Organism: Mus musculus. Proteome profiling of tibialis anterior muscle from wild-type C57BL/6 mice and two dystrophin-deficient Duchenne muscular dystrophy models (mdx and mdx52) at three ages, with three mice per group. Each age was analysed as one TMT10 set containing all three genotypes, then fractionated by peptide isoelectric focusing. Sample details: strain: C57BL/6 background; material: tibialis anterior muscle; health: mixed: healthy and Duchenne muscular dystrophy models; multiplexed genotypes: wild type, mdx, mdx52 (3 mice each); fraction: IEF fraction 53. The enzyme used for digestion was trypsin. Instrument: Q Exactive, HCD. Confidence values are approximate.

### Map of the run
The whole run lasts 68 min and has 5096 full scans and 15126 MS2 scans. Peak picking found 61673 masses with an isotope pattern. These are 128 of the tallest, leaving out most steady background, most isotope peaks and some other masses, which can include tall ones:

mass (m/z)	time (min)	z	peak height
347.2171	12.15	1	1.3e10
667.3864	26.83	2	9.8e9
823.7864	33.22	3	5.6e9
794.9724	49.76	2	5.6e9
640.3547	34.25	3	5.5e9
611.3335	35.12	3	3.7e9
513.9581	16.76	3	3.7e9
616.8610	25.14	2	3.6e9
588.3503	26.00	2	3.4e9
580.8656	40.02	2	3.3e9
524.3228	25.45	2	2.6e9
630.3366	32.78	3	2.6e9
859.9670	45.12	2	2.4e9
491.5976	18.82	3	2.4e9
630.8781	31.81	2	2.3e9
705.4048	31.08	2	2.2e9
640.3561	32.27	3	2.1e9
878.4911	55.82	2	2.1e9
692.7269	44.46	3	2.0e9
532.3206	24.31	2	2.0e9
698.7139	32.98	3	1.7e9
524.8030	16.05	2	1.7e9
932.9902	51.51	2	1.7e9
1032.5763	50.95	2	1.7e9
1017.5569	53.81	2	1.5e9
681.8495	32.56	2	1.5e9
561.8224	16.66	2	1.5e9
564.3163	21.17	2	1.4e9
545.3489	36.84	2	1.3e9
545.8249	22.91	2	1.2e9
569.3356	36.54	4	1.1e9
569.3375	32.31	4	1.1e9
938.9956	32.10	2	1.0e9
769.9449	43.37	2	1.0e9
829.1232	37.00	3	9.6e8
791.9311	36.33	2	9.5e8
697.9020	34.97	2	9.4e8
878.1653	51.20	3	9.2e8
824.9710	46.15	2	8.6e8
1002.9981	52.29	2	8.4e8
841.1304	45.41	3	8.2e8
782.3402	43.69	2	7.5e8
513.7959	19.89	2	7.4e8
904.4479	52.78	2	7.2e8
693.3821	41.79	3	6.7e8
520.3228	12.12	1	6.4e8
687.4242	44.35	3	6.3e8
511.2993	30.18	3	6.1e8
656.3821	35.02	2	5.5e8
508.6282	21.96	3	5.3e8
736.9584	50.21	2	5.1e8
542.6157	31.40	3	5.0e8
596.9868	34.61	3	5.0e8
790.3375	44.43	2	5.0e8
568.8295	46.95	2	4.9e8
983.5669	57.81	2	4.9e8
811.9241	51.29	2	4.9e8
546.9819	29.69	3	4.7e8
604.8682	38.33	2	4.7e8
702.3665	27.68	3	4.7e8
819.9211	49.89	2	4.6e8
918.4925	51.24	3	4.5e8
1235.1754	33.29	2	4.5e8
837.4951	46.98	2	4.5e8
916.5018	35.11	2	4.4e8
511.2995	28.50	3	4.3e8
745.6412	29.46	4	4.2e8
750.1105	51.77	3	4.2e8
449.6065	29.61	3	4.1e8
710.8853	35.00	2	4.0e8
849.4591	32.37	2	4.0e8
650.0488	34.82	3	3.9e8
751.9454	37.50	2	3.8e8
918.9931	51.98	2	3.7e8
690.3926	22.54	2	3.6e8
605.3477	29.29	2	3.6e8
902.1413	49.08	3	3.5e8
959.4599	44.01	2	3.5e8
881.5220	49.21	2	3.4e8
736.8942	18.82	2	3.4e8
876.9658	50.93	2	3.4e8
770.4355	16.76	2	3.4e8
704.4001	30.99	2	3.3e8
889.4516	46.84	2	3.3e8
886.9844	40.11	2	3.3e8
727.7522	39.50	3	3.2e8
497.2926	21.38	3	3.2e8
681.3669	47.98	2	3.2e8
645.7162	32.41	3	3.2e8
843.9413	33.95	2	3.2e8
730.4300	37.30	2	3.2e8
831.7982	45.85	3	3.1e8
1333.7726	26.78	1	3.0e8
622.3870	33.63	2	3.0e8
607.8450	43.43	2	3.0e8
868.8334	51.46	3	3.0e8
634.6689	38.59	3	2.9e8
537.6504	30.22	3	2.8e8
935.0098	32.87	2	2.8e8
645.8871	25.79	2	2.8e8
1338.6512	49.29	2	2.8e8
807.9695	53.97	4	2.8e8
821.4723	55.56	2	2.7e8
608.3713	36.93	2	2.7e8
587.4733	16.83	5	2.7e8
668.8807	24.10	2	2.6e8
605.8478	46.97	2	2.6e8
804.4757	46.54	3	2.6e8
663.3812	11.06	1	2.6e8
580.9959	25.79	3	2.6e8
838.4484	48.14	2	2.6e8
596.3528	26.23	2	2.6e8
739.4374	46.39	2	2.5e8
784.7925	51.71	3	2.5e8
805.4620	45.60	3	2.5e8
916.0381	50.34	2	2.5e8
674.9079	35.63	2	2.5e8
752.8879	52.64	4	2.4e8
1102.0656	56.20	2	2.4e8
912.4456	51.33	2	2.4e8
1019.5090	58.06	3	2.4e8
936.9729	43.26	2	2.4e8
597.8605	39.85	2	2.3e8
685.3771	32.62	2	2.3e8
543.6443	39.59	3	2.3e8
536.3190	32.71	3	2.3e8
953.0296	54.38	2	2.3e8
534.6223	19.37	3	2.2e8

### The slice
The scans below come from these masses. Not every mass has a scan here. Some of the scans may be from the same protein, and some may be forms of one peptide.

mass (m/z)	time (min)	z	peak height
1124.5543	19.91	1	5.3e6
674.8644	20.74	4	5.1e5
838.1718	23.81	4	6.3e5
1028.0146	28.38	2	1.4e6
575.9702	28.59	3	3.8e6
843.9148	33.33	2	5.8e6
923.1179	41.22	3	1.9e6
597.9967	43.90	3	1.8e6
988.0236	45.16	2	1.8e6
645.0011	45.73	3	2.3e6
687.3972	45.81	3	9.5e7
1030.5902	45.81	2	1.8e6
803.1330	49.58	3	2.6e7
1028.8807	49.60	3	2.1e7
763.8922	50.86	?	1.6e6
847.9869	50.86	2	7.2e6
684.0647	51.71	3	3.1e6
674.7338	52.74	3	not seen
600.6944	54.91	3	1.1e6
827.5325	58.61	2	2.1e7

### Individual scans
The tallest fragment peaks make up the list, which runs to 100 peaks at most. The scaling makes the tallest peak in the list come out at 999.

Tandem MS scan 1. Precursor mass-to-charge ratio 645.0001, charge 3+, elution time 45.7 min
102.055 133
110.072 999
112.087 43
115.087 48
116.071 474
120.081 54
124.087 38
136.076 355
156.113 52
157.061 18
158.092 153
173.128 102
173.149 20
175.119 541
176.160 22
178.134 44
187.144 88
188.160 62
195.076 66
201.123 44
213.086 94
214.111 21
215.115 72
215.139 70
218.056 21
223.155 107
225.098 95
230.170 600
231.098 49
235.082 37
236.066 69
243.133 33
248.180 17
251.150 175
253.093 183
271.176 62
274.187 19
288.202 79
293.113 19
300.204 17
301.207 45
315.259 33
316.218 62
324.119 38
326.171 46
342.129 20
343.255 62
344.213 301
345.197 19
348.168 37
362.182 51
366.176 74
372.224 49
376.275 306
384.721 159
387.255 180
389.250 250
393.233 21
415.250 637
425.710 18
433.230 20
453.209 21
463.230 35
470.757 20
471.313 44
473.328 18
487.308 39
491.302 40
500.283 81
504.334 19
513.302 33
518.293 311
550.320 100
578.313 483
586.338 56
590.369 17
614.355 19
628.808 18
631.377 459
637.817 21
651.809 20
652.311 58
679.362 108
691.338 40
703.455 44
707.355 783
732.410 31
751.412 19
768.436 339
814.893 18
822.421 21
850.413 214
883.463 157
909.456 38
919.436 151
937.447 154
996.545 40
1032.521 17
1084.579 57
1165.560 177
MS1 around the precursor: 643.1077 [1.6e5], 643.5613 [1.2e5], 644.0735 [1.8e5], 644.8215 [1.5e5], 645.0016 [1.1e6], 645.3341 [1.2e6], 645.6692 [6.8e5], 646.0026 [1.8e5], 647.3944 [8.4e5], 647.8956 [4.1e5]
Annotation: 102.055 imm E; 110.072 imm H; 112.087 imm R-17; 136.076 imm Y; 158.092 y1-17; 173.128 internal SL-28; 175.119 y1; 187.144 internal TL-28; 201.123 internal SL; 213.086 internal E[Methyl]S-18; 215.139 internal TL; 223.155 internal HL-28; 225.098 internal DH-28; 230.170 intact tag; 231.098 internal E[Methyl]S; 243.133 internal LE; 251.150 internal HL; 253.093 internal DH; 271.176 y2-17; 288.202 y2; 293.113 internal YE; 316.218 a1; 344.213 b1; 366.176 internal LDH; 372.224 y3-17; 384.721 y6(2+); 387.255 a2; 389.250 y3; 415.250 b2; 433.230 y7-18(2+); 453.209 internal SLDH; 500.283 y4-18; 518.293 y4; 550.320 a3; 578.313 b3; 614.355 y5-17; 631.377 y5; 651.809 b9(2+); 679.362 a4; 707.355 b4; 751.412 y6-17; 768.436 y6; 814.893 b12-17(2+); 822.421 a5; 850.413 b5; 883.463 y7; 909.456 a6; 919.436 b6-18; 937.447 b6; 996.545 y8; 1032.521 b7-18; 1165.560 b8
Peptide call: [TMT6plex]-NAYEE[Methyl]SLDHLETLR, strong
Source protein: Myosin-8 (Myh8, P13542)

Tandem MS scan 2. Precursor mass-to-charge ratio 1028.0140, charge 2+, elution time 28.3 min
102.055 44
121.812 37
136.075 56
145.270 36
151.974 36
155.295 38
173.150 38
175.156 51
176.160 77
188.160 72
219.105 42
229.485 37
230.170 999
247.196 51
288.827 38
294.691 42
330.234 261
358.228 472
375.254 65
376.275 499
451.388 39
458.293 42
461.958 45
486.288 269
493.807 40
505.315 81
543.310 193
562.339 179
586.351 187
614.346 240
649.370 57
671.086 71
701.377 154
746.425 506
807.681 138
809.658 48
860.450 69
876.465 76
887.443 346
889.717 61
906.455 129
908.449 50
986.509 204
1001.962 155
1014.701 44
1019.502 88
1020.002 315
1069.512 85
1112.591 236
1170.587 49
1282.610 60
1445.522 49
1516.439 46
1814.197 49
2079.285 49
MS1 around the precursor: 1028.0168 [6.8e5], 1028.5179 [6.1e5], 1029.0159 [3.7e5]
Annotation: 102.055 imm E; 136.075 imm Y; 230.170 intact tag; 330.234 a1; 358.228 b1; 376.275 y1; 458.293 a2; 486.288 b2; 505.315 y2; 543.310 b3; 562.339 y3; 586.351 a4; 614.346 b4; 649.370 y4; 701.377 b5; 746.425 y5; 887.443 b7; 906.455 y6; 986.509 b8; 1019.502 precursor-17(2+); 1069.512 y7
Peptide call: [TMT6plex]-QQGASGEVYC[Carbamidomethyl]PSGEK[TMT6plex], very strong
Source protein: Interferon regulatory factor 2-binding protein 2 (Irf2bp2, E9Q1P8)

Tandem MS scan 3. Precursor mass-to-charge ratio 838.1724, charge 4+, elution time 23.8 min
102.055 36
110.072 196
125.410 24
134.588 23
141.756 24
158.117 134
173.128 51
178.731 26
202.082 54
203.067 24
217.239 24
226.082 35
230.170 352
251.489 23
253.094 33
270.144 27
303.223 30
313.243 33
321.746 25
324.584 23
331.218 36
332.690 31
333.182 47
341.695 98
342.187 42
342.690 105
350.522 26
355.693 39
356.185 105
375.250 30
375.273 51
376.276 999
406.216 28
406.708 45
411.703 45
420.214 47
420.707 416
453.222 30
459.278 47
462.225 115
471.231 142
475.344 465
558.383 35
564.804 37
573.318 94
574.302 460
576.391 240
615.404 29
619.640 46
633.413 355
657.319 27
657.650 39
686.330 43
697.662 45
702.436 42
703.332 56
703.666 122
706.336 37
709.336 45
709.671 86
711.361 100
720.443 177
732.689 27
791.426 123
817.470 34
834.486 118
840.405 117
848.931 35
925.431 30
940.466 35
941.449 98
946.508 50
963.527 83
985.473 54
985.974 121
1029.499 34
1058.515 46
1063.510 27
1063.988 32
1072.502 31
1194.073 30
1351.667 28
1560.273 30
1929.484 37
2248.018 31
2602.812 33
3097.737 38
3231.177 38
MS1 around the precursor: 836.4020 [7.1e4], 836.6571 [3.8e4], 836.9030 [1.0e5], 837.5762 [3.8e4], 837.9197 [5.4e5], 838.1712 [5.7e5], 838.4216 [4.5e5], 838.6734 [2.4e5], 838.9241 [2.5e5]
Annotation: 102.055 imm E; 110.072 imm H; 202.082 internal NS; 230.170 intact tag; 253.094 internal N[Deamidated]H; 303.223 a1; 331.218 b1; 356.185 b4(2+); 376.276 y1; 411.703 b5-18(2+); 420.707 b5(2+); 459.278 b2; 462.225 b6-18(2+); 471.231 b6(2+); 475.344 y2; 558.383 y3-18; 574.302 b3; 576.391 y3; 615.404 y4-18; 633.413 y4; 657.319 b13(3+); 657.650 b13(3+) 13C; 686.330 b14(3+); 702.436 y5-18; 711.361 b4; 720.443 y5; 791.426 b10(2+); 817.470 y6-17; 834.486 y6; 840.405 b5; 941.449 b6; 946.508 y7-17; 963.527 y7; 985.473 b13(2+); 985.974 b13(2+) 13C; 1063.510 b15-18(2+); 1063.988 b15-17(2+); 1072.502 b15(2+)
Peptide call: [TMT6plex]-TQN[Deamidated]HETPGK[TMT6plex]ENC[Carbamidomethyl]NSSIEENSGTVK[TMT6plex] selected as M+1, strong
Source protein: Nestin (Nes, Q6P5H2)

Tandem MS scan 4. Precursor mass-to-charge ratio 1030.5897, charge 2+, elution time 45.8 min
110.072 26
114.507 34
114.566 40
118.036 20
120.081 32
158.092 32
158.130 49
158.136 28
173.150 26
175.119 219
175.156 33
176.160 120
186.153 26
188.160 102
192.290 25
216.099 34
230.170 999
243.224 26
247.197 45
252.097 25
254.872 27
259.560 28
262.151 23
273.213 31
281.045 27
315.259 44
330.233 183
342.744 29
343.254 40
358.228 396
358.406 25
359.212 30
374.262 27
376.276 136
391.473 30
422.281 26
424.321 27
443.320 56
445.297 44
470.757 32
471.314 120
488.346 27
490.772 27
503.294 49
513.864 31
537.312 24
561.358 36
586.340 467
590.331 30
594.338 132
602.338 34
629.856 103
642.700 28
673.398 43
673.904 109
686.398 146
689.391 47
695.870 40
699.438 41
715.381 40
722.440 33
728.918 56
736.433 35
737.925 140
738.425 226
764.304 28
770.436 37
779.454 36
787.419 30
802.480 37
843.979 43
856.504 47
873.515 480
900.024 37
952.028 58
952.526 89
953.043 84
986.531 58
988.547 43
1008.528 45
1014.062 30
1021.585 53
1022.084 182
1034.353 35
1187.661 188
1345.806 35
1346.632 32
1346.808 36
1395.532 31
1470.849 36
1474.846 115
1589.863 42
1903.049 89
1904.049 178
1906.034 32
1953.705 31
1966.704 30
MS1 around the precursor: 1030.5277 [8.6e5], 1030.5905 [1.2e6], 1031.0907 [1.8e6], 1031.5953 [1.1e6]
Annotation: 158.092 y1-17; 175.119 y1; 216.099 internal SQ; 230.170 intact tag; 262.151 y2; 330.233 a1; 358.228 b1; 443.320 a2; 471.314 b2; 503.294 y4; 586.340 b3; 590.331 y5; 602.338 internal DEK[TMT6plex]; 629.856 b7(2+); 673.398 y10(2+); 686.398 b8(2+); 689.391 y6; 715.381 b4; 728.918 y11-18(2+); 737.925 y11(2+); 738.425 y11(2+) 13C; 770.436 b10-18(2+); 779.454 b10(2+); 802.480 y7; 873.515 y8; 900.024 b12(2+); 988.547 y9; 1021.585 precursor-18(2+); 1022.084 precursor-17(2+); 1187.661 b6; 1345.806 y10; 1346.808 y10 13C; 1470.849 b9; 1474.846 y11; 1589.863 y12
Peptide call: [TMT6plex]-QLDEK[TMT6plex]DALVSQLSR, very strong
Source protein: Myosin-8 (Myh8, P13542)

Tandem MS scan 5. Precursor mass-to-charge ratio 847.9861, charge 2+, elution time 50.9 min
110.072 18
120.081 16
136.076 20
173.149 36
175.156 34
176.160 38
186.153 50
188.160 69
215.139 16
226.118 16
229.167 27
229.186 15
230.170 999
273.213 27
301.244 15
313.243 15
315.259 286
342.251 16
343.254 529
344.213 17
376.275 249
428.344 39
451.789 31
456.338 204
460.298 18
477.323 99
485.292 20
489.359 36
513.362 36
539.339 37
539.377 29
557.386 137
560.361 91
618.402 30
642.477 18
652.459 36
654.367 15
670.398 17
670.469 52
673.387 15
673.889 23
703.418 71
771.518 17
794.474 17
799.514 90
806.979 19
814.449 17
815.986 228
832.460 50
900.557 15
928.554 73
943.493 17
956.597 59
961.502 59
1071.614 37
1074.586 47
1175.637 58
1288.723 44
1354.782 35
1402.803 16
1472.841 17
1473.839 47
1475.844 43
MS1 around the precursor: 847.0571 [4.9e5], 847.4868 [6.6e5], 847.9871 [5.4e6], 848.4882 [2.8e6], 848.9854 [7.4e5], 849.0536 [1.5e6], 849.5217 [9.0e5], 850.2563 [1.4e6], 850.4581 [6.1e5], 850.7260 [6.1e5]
Annotation: 215.139 internal IT; 230.170 intact tag; 315.259 a1; 343.254 b1; 376.275 y1; 428.344 a2; 456.338 b2; 460.298 y2-17; 477.323 y2; 539.377 b3-18; 557.386 b3; 560.361 y3-64; 642.477 a4; 652.459 b4-18; 670.469 b4; 703.418 y4-64; 771.518 a5; 799.514 b5; 815.986 precursor-64(2+); 832.460 y5-64; 900.557 a6; 928.554 b6; 961.502 y6-64; 1071.614 b7; 1074.586 y7-64; 1175.637 y8-64; 1288.723 y9-64
Peptide call: [TMT6plex]-LITLEEE[Methyl]M[Oxidation]TK[TMT6plex], strong
Source protein: Protein disulfide-isomerase (P4hb, P09103)

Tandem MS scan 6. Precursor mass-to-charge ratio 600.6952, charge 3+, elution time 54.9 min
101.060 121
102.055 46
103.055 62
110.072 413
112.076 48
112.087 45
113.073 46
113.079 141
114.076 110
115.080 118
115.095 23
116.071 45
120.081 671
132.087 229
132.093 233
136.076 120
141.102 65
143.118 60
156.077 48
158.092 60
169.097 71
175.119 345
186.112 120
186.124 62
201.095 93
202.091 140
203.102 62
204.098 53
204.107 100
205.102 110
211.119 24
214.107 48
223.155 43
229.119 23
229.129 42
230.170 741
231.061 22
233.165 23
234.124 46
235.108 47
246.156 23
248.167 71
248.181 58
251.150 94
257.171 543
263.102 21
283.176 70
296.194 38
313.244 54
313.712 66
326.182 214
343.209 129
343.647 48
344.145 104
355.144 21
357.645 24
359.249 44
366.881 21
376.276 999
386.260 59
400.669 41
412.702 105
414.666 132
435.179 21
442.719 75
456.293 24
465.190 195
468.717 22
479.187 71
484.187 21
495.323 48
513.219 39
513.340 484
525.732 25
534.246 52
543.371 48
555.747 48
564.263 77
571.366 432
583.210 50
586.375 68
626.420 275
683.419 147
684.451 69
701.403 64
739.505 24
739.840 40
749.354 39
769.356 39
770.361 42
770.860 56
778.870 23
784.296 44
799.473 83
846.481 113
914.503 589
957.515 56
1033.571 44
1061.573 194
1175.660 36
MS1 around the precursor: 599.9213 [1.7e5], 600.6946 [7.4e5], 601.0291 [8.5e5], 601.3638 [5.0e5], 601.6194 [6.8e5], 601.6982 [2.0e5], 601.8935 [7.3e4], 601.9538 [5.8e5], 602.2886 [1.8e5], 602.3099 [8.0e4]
Annotation: 110.072 imm H; 120.081 imm F; 223.155 internal LH-28; 229.119 internal ID; 230.170 intact tag; 231.061 internal DD; 235.108 internal DF-28; 251.150 internal LH; 257.171 y2(2+); 263.102 internal DF; 313.712 y3(2+); 344.145 internal IDD; 359.249 y1-17; 376.276 y1; 495.323 y2-18; 513.340 y2; 543.371 a2; 571.366 b2; 626.420 y3; 684.451 b3; 739.505 y4; 799.473 b4; 914.503 b5; 1033.571 a6; 1061.573 b6
Peptide call: [TMT6plex]-LK[Succinyl]IDDFILHK[TMT6plex], strong
Source protein: Protein kinase C theta type (Prkcq, Q02111)

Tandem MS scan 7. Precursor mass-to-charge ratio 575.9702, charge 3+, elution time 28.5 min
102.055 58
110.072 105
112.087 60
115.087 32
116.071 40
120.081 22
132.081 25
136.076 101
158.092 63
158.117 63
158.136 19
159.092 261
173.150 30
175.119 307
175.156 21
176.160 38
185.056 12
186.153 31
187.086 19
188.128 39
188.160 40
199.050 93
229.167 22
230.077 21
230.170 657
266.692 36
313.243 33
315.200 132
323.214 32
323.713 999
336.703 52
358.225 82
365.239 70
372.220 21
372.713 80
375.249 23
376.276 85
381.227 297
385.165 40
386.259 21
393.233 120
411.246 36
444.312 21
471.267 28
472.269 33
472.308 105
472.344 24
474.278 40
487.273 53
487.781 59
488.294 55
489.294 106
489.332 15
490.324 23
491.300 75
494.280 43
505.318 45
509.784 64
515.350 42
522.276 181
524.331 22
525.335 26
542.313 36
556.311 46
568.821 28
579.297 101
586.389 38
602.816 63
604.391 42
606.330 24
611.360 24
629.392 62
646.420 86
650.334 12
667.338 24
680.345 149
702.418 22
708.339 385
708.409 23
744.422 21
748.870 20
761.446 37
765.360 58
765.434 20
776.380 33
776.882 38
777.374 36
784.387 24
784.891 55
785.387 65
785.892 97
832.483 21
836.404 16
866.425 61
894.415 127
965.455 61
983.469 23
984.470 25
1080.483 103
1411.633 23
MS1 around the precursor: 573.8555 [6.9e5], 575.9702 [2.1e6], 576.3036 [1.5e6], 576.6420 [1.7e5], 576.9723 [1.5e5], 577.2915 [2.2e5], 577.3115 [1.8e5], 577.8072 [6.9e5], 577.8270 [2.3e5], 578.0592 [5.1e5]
Annotation: 102.055 imm E; 112.087 imm R-17; 136.076 imm Y; 158.092 y1-17; 159.092 imm W; 175.119 y1; 230.077 internal N[Deamidated]N; 230.170 intact tag; 266.692 y2(2+); 315.200 y3-17(2+); 323.713 y3(2+); 365.239 a1; 372.713 y4-17(2+); 381.227 y4(2+); 393.233 b1; 444.312 internal NK[TMT6plex]-28; 472.308 internal NK[TMT6plex]; 494.280 a2; 509.784 y6(2+); 515.350 y2-17; 522.276 b2; 579.297 b3; 602.816 y8(2+); 629.392 y3-17; 646.420 y3; 667.338 y9(2+); 680.345 a4; 708.339 b4; 744.422 y4-17; 761.446 y4; 832.483 y5; 866.425 a5; 894.415 b5; 965.455 b6; 1080.483 b7
Peptide call: [TMT6plex]-YEGEWAN[Deamidated]NK[TMT6plex]R, very strong
Source protein: Junctophilin-1 (Jph1, Q9ET80)

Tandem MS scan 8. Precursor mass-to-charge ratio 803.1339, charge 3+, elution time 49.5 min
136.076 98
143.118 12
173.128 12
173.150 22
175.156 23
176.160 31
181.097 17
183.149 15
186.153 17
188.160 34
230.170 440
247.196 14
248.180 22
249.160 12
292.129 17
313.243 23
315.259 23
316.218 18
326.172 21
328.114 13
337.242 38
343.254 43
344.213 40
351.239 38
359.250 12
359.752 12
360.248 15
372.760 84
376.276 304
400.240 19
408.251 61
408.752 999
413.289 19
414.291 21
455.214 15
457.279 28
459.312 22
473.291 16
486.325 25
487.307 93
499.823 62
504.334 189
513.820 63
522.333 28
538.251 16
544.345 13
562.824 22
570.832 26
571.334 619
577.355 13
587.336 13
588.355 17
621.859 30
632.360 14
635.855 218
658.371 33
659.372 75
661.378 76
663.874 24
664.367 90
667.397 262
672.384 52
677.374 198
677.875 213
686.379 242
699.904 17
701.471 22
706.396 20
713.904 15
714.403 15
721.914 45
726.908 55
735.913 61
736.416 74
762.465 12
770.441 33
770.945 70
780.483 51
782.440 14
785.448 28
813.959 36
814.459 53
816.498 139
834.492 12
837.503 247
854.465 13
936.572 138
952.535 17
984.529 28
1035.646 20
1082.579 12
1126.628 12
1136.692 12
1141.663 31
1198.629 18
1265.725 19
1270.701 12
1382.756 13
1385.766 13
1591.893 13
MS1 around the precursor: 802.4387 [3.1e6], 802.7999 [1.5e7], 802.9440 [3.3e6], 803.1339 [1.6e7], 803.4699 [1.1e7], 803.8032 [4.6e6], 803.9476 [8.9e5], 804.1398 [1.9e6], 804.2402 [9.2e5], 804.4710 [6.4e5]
Annotation: none made
Peptide call: unknown

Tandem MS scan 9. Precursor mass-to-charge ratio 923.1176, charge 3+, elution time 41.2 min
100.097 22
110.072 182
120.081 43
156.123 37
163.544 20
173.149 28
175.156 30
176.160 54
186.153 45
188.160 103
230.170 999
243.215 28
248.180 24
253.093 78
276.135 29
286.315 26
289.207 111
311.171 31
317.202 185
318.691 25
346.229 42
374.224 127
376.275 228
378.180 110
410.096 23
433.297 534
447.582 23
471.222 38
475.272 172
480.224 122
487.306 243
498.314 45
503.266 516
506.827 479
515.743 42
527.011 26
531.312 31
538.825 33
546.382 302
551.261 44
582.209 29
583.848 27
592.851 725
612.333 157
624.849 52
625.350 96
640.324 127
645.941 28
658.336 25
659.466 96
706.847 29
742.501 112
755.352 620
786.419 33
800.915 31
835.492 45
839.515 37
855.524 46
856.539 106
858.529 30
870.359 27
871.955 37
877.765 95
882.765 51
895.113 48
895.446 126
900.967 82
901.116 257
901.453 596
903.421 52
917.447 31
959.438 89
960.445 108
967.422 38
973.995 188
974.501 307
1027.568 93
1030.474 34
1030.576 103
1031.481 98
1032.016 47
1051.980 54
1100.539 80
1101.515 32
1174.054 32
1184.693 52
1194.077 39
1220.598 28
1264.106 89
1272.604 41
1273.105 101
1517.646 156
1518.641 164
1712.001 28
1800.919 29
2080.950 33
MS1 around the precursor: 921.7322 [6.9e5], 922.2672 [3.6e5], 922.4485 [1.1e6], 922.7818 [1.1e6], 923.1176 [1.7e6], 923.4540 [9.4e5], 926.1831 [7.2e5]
Annotation: 110.072 imm H; 120.081 imm F; 230.170 intact tag; 276.135 internal FGA; 289.207 a1; 317.202 b1; 346.229 a2; 374.224 b2; 376.275 y1; 378.180 b5(2+); 433.297 y2; 471.222 b7-18(2+); 475.272 a3; 480.224 b7(2+); 503.266 b3; 515.743 b8(2+); 546.382 y3; 551.261 b9(2+); 612.333 a4; 640.324 b4; 659.466 y4; 755.352 b5; 917.447 precursor-17(3+); 959.438 b7; 960.445 b7 13C; 1030.474 b8; 1101.515 b9; 1517.646 b13-18; 1518.641 b13-18 13C
Peptide call: [TMT6plex]-SGEHDFGAAFDGDGDRNMILGK[TMT6plex], strong
Source protein: Phosphoglucomutase-1 (Pgm1, Q9D0F9)

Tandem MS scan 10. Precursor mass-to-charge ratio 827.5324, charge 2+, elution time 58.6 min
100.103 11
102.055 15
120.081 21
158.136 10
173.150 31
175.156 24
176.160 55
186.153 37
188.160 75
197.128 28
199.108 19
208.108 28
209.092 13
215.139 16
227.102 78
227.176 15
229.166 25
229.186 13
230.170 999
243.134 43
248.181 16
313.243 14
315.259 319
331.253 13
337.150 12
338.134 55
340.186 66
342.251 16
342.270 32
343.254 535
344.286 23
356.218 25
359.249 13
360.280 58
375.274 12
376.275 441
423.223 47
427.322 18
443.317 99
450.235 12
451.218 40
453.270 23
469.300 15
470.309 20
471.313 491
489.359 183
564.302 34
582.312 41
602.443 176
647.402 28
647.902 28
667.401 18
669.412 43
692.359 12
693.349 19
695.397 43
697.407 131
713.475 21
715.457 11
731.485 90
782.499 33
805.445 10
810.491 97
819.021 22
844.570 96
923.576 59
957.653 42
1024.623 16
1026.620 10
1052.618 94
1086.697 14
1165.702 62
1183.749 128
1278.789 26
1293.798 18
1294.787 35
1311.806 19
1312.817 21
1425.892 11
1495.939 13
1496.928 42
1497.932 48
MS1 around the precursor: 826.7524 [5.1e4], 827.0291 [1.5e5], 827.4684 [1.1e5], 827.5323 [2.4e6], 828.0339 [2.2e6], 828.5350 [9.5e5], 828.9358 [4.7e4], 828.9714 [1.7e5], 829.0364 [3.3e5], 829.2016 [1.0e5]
Annotation: 102.055 imm E; 199.108 internal PE-28; 209.092 internal PE-18; 215.139 internal EI-28; 227.102 internal PE; 227.176 internal IL; 230.170 intact tag; 243.134 internal EI; 315.259 a1; 340.186 internal PEI; 343.254 b1; 356.218 internal EIL; 359.249 y1-17; 376.275 y1; 443.317 a2; 453.270 internal PEIL; 469.300 internal ILEL; 471.313 b2; 489.359 y2; 582.312 internal PEILE; 602.443 y3; 647.402 y9-18(2+); 647.902 y9-18(2+) 13C; 669.412 a4; 695.397 internal PEILEL; 697.407 b4; 713.475 y4-18; 731.485 y4; 782.499 a5; 810.491 b5; 819.021 precursor-17(2+); 844.570 y5; 923.576 b6; 957.653 y6; 1024.623 a7; 1052.618 b7; 1086.697 y7; 1165.702 b8; 1183.749 y8; 1278.789 b9; 1293.798 y9-18; 1294.787 y9-17; 1311.806 y9; 1312.817 y9 13C
Peptide call: [TMT6plex]-IQPEILELIK[TMT6plex], very strong
Source protein: Engulfment and cell motility protein 1 (Elmo1, Q8BPU7) (or a close relative)

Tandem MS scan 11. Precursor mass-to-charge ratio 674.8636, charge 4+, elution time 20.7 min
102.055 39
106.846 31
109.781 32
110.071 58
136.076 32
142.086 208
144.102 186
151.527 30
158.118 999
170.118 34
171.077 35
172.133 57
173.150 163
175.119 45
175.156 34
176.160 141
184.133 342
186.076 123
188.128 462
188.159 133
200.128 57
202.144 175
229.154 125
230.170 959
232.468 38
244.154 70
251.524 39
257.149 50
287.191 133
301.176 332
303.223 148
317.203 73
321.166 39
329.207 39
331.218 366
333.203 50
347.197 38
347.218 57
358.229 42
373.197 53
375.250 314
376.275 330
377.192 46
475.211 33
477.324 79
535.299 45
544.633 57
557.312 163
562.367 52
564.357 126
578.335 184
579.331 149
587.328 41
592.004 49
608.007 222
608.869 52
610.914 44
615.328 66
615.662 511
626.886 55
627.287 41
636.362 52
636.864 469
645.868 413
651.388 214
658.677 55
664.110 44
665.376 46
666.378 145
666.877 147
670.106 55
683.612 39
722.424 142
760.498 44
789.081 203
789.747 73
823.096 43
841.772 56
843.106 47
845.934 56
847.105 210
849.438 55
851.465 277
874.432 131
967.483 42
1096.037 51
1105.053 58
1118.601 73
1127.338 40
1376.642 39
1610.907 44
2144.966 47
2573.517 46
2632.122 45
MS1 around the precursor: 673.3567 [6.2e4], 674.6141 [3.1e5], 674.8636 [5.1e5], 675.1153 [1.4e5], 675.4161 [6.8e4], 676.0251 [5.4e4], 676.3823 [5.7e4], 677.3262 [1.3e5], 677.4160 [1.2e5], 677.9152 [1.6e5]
Annotation: 102.055 imm E; 230.170 intact tag; 303.223 a1; 331.218 b1; 376.275 y1; 477.324 y2; 557.312 b3; 564.357 y3; 608.007 y12(3+); 615.662 b12(3+); 651.388 y4; 658.677 b13(3+); 670.106 precursor-18(4+); 722.424 y5; 789.081 y17(3+); 851.465 y6; 874.432 b6
Peptide call: [TMT6plex]-TPESTENRK[TMT6plex]EVDEASSTK[TMT6plex] selected as M+1, strong; else [TMT6plex]-TPESTEN[Deamidated]RK[TMT6plex]EVDEASSTK[TMT6plex], very weak
The 1 Da shift has two readings: isotope or deamidation.
Source protein: Protein PRRC2C (Prrc2c, Q3TLH4)

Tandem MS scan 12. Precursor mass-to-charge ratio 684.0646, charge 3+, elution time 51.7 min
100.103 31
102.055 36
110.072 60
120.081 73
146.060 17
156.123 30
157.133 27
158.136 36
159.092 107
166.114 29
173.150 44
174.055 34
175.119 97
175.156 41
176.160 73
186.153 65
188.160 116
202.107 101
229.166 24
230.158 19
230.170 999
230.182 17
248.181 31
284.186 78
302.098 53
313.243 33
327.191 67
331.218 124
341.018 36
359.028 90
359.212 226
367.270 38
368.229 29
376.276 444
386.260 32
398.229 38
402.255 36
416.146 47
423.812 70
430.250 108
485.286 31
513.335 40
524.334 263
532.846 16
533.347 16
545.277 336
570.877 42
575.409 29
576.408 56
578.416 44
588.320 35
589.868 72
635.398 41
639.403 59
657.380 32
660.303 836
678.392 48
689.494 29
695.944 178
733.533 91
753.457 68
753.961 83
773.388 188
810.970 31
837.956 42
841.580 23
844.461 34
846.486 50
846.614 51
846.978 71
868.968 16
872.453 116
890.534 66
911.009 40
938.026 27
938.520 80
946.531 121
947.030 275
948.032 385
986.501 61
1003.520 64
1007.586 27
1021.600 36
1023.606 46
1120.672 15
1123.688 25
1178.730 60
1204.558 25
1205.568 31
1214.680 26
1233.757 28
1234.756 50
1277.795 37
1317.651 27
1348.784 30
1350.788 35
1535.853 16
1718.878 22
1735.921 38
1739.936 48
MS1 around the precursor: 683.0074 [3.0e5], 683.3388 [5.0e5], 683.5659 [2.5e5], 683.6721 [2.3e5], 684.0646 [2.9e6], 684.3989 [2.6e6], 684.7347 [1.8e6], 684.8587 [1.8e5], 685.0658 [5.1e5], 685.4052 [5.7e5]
Annotation: 102.055 imm E; 159.092 imm W; 230.170 intact tag; 302.098 internal ADD; 331.218 a1; 359.212 b1; 367.270 y2(2+); 376.276 y1; 402.255 a2; 423.812 y3(2+); 430.250 b2; 524.334 y4-17(2+); 532.846 y4(2+); 533.347 y4(2+) 13C; 545.277 b3; 589.868 y5(2+); 639.403 y6(2+); 660.303 b4; 678.392 precursor-17(3+); 695.944 y7(2+); 733.533 y2; 753.457 y8(2+); 753.961 y8(2+) 13C; 773.388 b5; 810.970 y9(2+); 837.956 b10(2+); 844.461 a6; 846.486 y10(2+); 846.614 y3; 872.453 b6; 986.501 b7; 1178.730 y5; 1204.558 b8; 1205.568 b8 13C; 1277.795 y6; 1317.651 b9
Peptide call: [TMT6plex]-EADDIVNW[Dioxidation]LK[TMT6plex]K[TMT6plex], strong
Source protein: Protein disulfide-isomerase (P4hb, P09103)

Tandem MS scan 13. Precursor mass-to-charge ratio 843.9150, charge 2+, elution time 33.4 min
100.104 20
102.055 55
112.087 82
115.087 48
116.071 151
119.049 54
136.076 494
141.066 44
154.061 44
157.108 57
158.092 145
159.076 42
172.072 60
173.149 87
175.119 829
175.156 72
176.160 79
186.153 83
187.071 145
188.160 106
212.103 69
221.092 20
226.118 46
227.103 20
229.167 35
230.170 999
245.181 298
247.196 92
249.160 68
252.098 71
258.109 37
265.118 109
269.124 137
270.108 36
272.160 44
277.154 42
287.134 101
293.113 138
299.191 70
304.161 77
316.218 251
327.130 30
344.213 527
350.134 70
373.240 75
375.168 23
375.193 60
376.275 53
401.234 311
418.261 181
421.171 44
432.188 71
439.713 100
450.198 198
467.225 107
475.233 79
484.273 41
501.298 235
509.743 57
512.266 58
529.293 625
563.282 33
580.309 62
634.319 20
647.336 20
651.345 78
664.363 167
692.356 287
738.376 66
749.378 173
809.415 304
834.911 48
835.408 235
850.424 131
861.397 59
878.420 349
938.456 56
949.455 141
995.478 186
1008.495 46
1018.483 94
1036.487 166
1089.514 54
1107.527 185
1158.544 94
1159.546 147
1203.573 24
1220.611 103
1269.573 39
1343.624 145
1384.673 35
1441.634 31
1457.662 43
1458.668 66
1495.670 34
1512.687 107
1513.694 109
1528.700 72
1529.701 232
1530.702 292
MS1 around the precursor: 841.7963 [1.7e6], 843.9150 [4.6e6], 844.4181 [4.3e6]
Annotation: 102.055 imm E; 112.087 imm R-17; 136.076 imm Y; 141.066 internal AS-18; 157.108 y1-18; 158.092 y1-17; 159.076 internal AS; 175.119 y1; 187.071 internal GE; 221.092 internal YG; 230.170 intact tag; 249.160 internal LY-28; 258.109 internal GEA; 265.118 internal YE-28; 272.160 internal SAL; 277.154 internal LY; 287.134 y2-17; 293.113 internal YE; 304.161 y2; 316.218 a1; 344.213 b1; 350.134 internal YGE; 373.240 a2; 401.234 b2; 421.171 internal YGEA; 450.198 y3-17; 467.225 y3; 501.298 a3; 512.266 b3-17; 529.293 b3; 563.282 y4-17; 580.309 y4; 634.319 y5-17; 651.345 y5; 664.363 a4; 692.356 b4; 738.376 y6; 749.378 b5; 809.415 y7; 834.911 precursor-18(2+); 835.408 precursor-17(2+); 850.424 a6; 861.397 b6-17; 878.420 b6; 938.456 y8; 949.455 b7; 995.478 y9; 1008.495 a8; 1018.483 b8-18; 1036.487 b8; 1089.514 b9-18; 1107.527 b9; 1158.544 y10; 1203.573 b10-17; 1220.611 b10; 1269.573 y11-17; 1343.624 y12
Peptide call: [TMT6plex]-NGQYGEASALYER, very strong
Source protein: Mitochondrial import receptor subunit TOM34 (Tomm34, Q9CYG7)

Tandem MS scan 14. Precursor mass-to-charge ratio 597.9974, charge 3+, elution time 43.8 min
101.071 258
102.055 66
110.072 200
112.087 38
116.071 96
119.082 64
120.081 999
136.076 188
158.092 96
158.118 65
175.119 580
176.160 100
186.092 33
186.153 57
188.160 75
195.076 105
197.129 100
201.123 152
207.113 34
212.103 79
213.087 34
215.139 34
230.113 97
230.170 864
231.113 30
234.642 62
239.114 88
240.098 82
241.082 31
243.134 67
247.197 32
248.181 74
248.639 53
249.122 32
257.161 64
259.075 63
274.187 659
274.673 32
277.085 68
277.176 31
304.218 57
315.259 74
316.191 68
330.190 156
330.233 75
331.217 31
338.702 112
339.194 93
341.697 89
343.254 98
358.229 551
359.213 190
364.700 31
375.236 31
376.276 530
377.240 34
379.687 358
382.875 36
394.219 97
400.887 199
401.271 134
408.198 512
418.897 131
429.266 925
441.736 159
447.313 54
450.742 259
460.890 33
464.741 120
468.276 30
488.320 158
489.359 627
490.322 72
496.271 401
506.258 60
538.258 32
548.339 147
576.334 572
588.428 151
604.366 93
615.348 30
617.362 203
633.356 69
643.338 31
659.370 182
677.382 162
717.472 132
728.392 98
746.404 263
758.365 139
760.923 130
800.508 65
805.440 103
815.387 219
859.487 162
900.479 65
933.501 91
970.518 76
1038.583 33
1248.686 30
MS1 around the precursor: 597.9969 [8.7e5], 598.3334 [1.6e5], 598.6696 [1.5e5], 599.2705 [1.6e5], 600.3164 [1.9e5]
Annotation: 102.055 imm E; 110.072 imm H; 120.081 imm F; 230.170 intact tag; 248.639 b2(2+); 331.217 a1; 359.213 b1; 376.276 y1; 379.687 b4(2+); 408.198 b5(2+); 464.741 b6(2+); 468.276 a2; 489.359 y2; 496.271 b2; 538.258 b7(2+); 588.428 y3; 615.348 a3; 643.338 b3; 717.472 y4; 758.365 b4; 800.508 y5-64; 815.387 b5
Peptide call: [TMT6plex]-EHFDGIM[Oxidation]EVLK[TMT6plex], very strong
Source protein: Uncharacterized aarF domain-containing protein kinase 5 (Adck5, Q80V03)

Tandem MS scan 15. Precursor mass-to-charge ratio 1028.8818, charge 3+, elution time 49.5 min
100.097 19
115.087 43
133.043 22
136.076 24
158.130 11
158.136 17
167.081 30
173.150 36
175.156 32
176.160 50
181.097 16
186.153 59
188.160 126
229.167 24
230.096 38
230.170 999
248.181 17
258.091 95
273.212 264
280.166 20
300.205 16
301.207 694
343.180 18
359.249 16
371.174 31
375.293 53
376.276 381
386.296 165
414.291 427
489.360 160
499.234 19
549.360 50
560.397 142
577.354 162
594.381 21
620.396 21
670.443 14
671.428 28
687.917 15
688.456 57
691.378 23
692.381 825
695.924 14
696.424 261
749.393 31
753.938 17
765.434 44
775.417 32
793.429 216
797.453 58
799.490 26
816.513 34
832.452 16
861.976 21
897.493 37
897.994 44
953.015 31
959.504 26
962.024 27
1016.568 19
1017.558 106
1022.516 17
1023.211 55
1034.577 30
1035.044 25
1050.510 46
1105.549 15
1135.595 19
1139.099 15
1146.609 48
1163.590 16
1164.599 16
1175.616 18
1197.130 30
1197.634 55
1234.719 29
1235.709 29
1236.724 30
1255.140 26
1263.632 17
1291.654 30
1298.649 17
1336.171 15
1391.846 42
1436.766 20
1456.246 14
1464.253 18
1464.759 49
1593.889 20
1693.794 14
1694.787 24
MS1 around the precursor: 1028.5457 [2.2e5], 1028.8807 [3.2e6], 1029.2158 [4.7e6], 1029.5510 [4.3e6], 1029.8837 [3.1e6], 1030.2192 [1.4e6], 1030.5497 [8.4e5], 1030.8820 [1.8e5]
Annotation: 133.043 imm C(cam); 136.076 imm Y; 230.096 internal PC[Carbamidomethyl]-28; 230.170 intact tag; 258.091 internal PC[Carbamidomethyl]; 273.212 a1; 301.207 b1; 359.249 y1-17; 371.174 internal PC[Carbamidomethyl]I; 376.276 y1; 386.296 a2; 414.291 b2; 489.360 y2; 499.234 internal PC[Carbamidomethyl]IQ; 549.360 a3; 560.397 y3; 577.354 b3; 670.443 y4-18; 671.428 y4-17; 687.917 y7-17(2+); 688.456 y4; 692.381 b4; 696.424 y7(2+); 753.938 y8(2+); 765.434 a5; 775.417 b5-18; 793.429 b5; 797.453 y9(2+); 799.490 y5-17; 816.513 y5; 832.452 internal K[TMT6plex]W[Dioxidation]QQ; 861.976 y10(2+); 897.493 y11(2+); 897.994 y11(2+) 13C; 953.015 y12-17(2+); 1017.558 y6-17; 1022.516 a7; 1023.211 precursor-17(3+); 1034.577 y6; 1050.510 b7; 1135.595 a8; 1146.609 y15(2+); 1163.590 b8; 1164.599 b8 13C; 1197.130 y16(2+); 1197.634 y16(2+) 13C; 1291.654 b9; 1298.649 b18(2+); 1336.171 y18(2+); 1391.846 y7; 1593.889 y9; 1693.794 b13; 1694.787 b13 13C
Peptide call: [TMT6plex]-AIYDTPC[Carbamidomethyl]IQAESDK[TMT6plex]W[Dioxidation]QQALK[TMT6plex], strong
Source protein: 26S proteasome non-ATPase regulatory subunit 12 (Psmd12, Q9D8W5)

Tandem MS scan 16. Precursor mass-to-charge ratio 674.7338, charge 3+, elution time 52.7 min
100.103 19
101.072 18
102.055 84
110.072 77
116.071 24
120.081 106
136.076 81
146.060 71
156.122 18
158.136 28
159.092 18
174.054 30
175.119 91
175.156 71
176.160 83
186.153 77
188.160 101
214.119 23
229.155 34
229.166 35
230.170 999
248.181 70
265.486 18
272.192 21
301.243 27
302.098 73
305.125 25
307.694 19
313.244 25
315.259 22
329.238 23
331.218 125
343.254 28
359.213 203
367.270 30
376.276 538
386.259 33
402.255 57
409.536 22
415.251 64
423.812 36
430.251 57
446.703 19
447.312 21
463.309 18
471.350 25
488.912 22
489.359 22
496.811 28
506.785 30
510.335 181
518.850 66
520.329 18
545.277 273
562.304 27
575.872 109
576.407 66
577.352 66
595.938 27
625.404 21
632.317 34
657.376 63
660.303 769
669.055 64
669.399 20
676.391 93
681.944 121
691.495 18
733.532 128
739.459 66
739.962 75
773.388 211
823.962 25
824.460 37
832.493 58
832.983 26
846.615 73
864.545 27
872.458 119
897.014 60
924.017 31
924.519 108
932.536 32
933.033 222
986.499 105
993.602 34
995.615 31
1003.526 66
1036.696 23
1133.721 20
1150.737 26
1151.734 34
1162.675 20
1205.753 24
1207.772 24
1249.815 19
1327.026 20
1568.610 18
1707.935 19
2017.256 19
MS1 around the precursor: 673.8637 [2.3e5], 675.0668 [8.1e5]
Compared with scan 12, the neutral mass is about 27.99 Da lighter. The peaks in common include that scan's b5, b6, b7, y1, y2, y2(2+), y3 and y3(2+). Shifted by that mass, divided by the ion's charge: scan 12's b10(2+) to 823.962, y4(2+) to 518.850, y5 to 1150.737, y5(2+) to 575.872, y6 to 1249.815.
Annotation: 102.055 imm E; 159.092 imm W; 214.119 internal VN; 230.170 intact tag; 302.098 internal ADD; 305.125 internal NW[Trp->Kynurenin]; 331.218 a1; 359.213 b1; 367.270 y2(2+); 376.276 y1; 402.255 a2; 423.812 y3(2+); 430.251 b2; 471.350 internal LK[TMT6plex]; 510.335 y4-17(2+); 518.850 y4(2+); 545.277 b3; 575.872 y5(2+); 625.404 y6(2+); 660.303 b4; 669.055 precursor-17(3+); 681.944 y7(2+); 733.532 y2; 739.459 y8(2+); 739.962 y8(2+) 13C; 773.388 b5; 823.962 b10(2+); 824.460 b10(2+) 13C; 832.493 y10(2+); 846.615 y3; 872.458 b6; 986.499 b7; 1036.696 y4; 1133.721 y5-17; 1150.737 y5; 1151.734 y5 13C; 1249.815 y6
Peptide call: [TMT6plex]-EADDIVNW[Trp->Kynurenin]LK[TMT6plex]K[TMT6plex], strong
Source protein: Protein disulfide-isomerase (P4hb, P09103)

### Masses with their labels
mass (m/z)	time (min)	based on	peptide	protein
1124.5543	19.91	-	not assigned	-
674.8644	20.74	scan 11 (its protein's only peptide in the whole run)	[TMT6plex]-TPESTENRK[TMT6plex]EVDEASSTK[TMT6plex] selected as M+1	Prrc2c (rests on one peptide)
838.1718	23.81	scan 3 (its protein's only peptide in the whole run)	[TMT6plex]-TQN[Deamidated]HETPGK[TMT6plex]ENC[Carbamidomethyl]NSSIEENSGTVK[TMT6plex] selected as M+1	Nes (rests on one peptide)
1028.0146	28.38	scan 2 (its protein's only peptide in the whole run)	[TMT6plex]-QQGASGEVYC[Carbamidomethyl]PSGEK[TMT6plex]	Irf2bp2 (rests on one peptide)
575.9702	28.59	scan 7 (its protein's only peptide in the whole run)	[TMT6plex]-YEGEWAN[Deamidated]NK[TMT6plex]R	Jph1 (rests on one peptide)
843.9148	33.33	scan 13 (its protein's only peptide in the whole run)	[TMT6plex]-NGQYGEASALYER	Tomm34 (rests on one peptide)
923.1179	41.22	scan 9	[TMT6plex]-SGEHDFGAAFDGDGDRNMILGK[TMT6plex]	Pgm1
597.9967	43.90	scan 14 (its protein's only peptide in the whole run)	[TMT6plex]-EHFDGIM[Oxidation]EVLK[TMT6plex]	Adck5 (rests on one peptide)
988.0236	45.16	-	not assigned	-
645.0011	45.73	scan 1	[TMT6plex]-NAYEE[Methyl]SLDHLETLR	Myh8
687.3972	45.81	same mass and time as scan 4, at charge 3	[TMT6plex]-QLDEK[TMT6plex]DALVSQLSR	Myh8
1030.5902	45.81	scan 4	[TMT6plex]-QLDEK[TMT6plex]DALVSQLSR	Myh8
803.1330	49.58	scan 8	not assigned	-
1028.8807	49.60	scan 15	[TMT6plex]-AIYDTPC[Carbamidomethyl]IQAESDK[TMT6plex]W[Dioxidation]QQALK[TMT6plex]	Psmd12
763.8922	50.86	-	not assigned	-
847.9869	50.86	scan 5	[TMT6plex]-LITLEEE[Methyl]M[Oxidation]TK[TMT6plex]	P4hb
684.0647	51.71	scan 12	[TMT6plex]-EADDIVNW[Dioxidation]LK[TMT6plex]K[TMT6plex]	P4hb
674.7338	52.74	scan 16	[TMT6plex]-EADDIVNW[Trp->Kynurenin]LK[TMT6plex]K[TMT6plex]	P4hb
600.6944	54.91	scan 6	[TMT6plex]-LK[Succinyl]IDDFILHK[TMT6plex]	Prkcq
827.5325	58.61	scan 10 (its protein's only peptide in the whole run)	[TMT6plex]-IQPEILELIK[TMT6plex]	Elmo1 (or a close relative) (rests on one peptide)

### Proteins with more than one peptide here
- Scans 1 and 4: 2 peptides of Myosin-8 (Myh8, P13542). These scans cover residues 1293-1306 and 1489-1502 of its 1937 residues.
- Scans 5, 12 and 16: 2 peptides of Protein disulfide-isomerase (P4hb, P09103). These scans cover residues 123-133 and 319-328 of its 509 residues.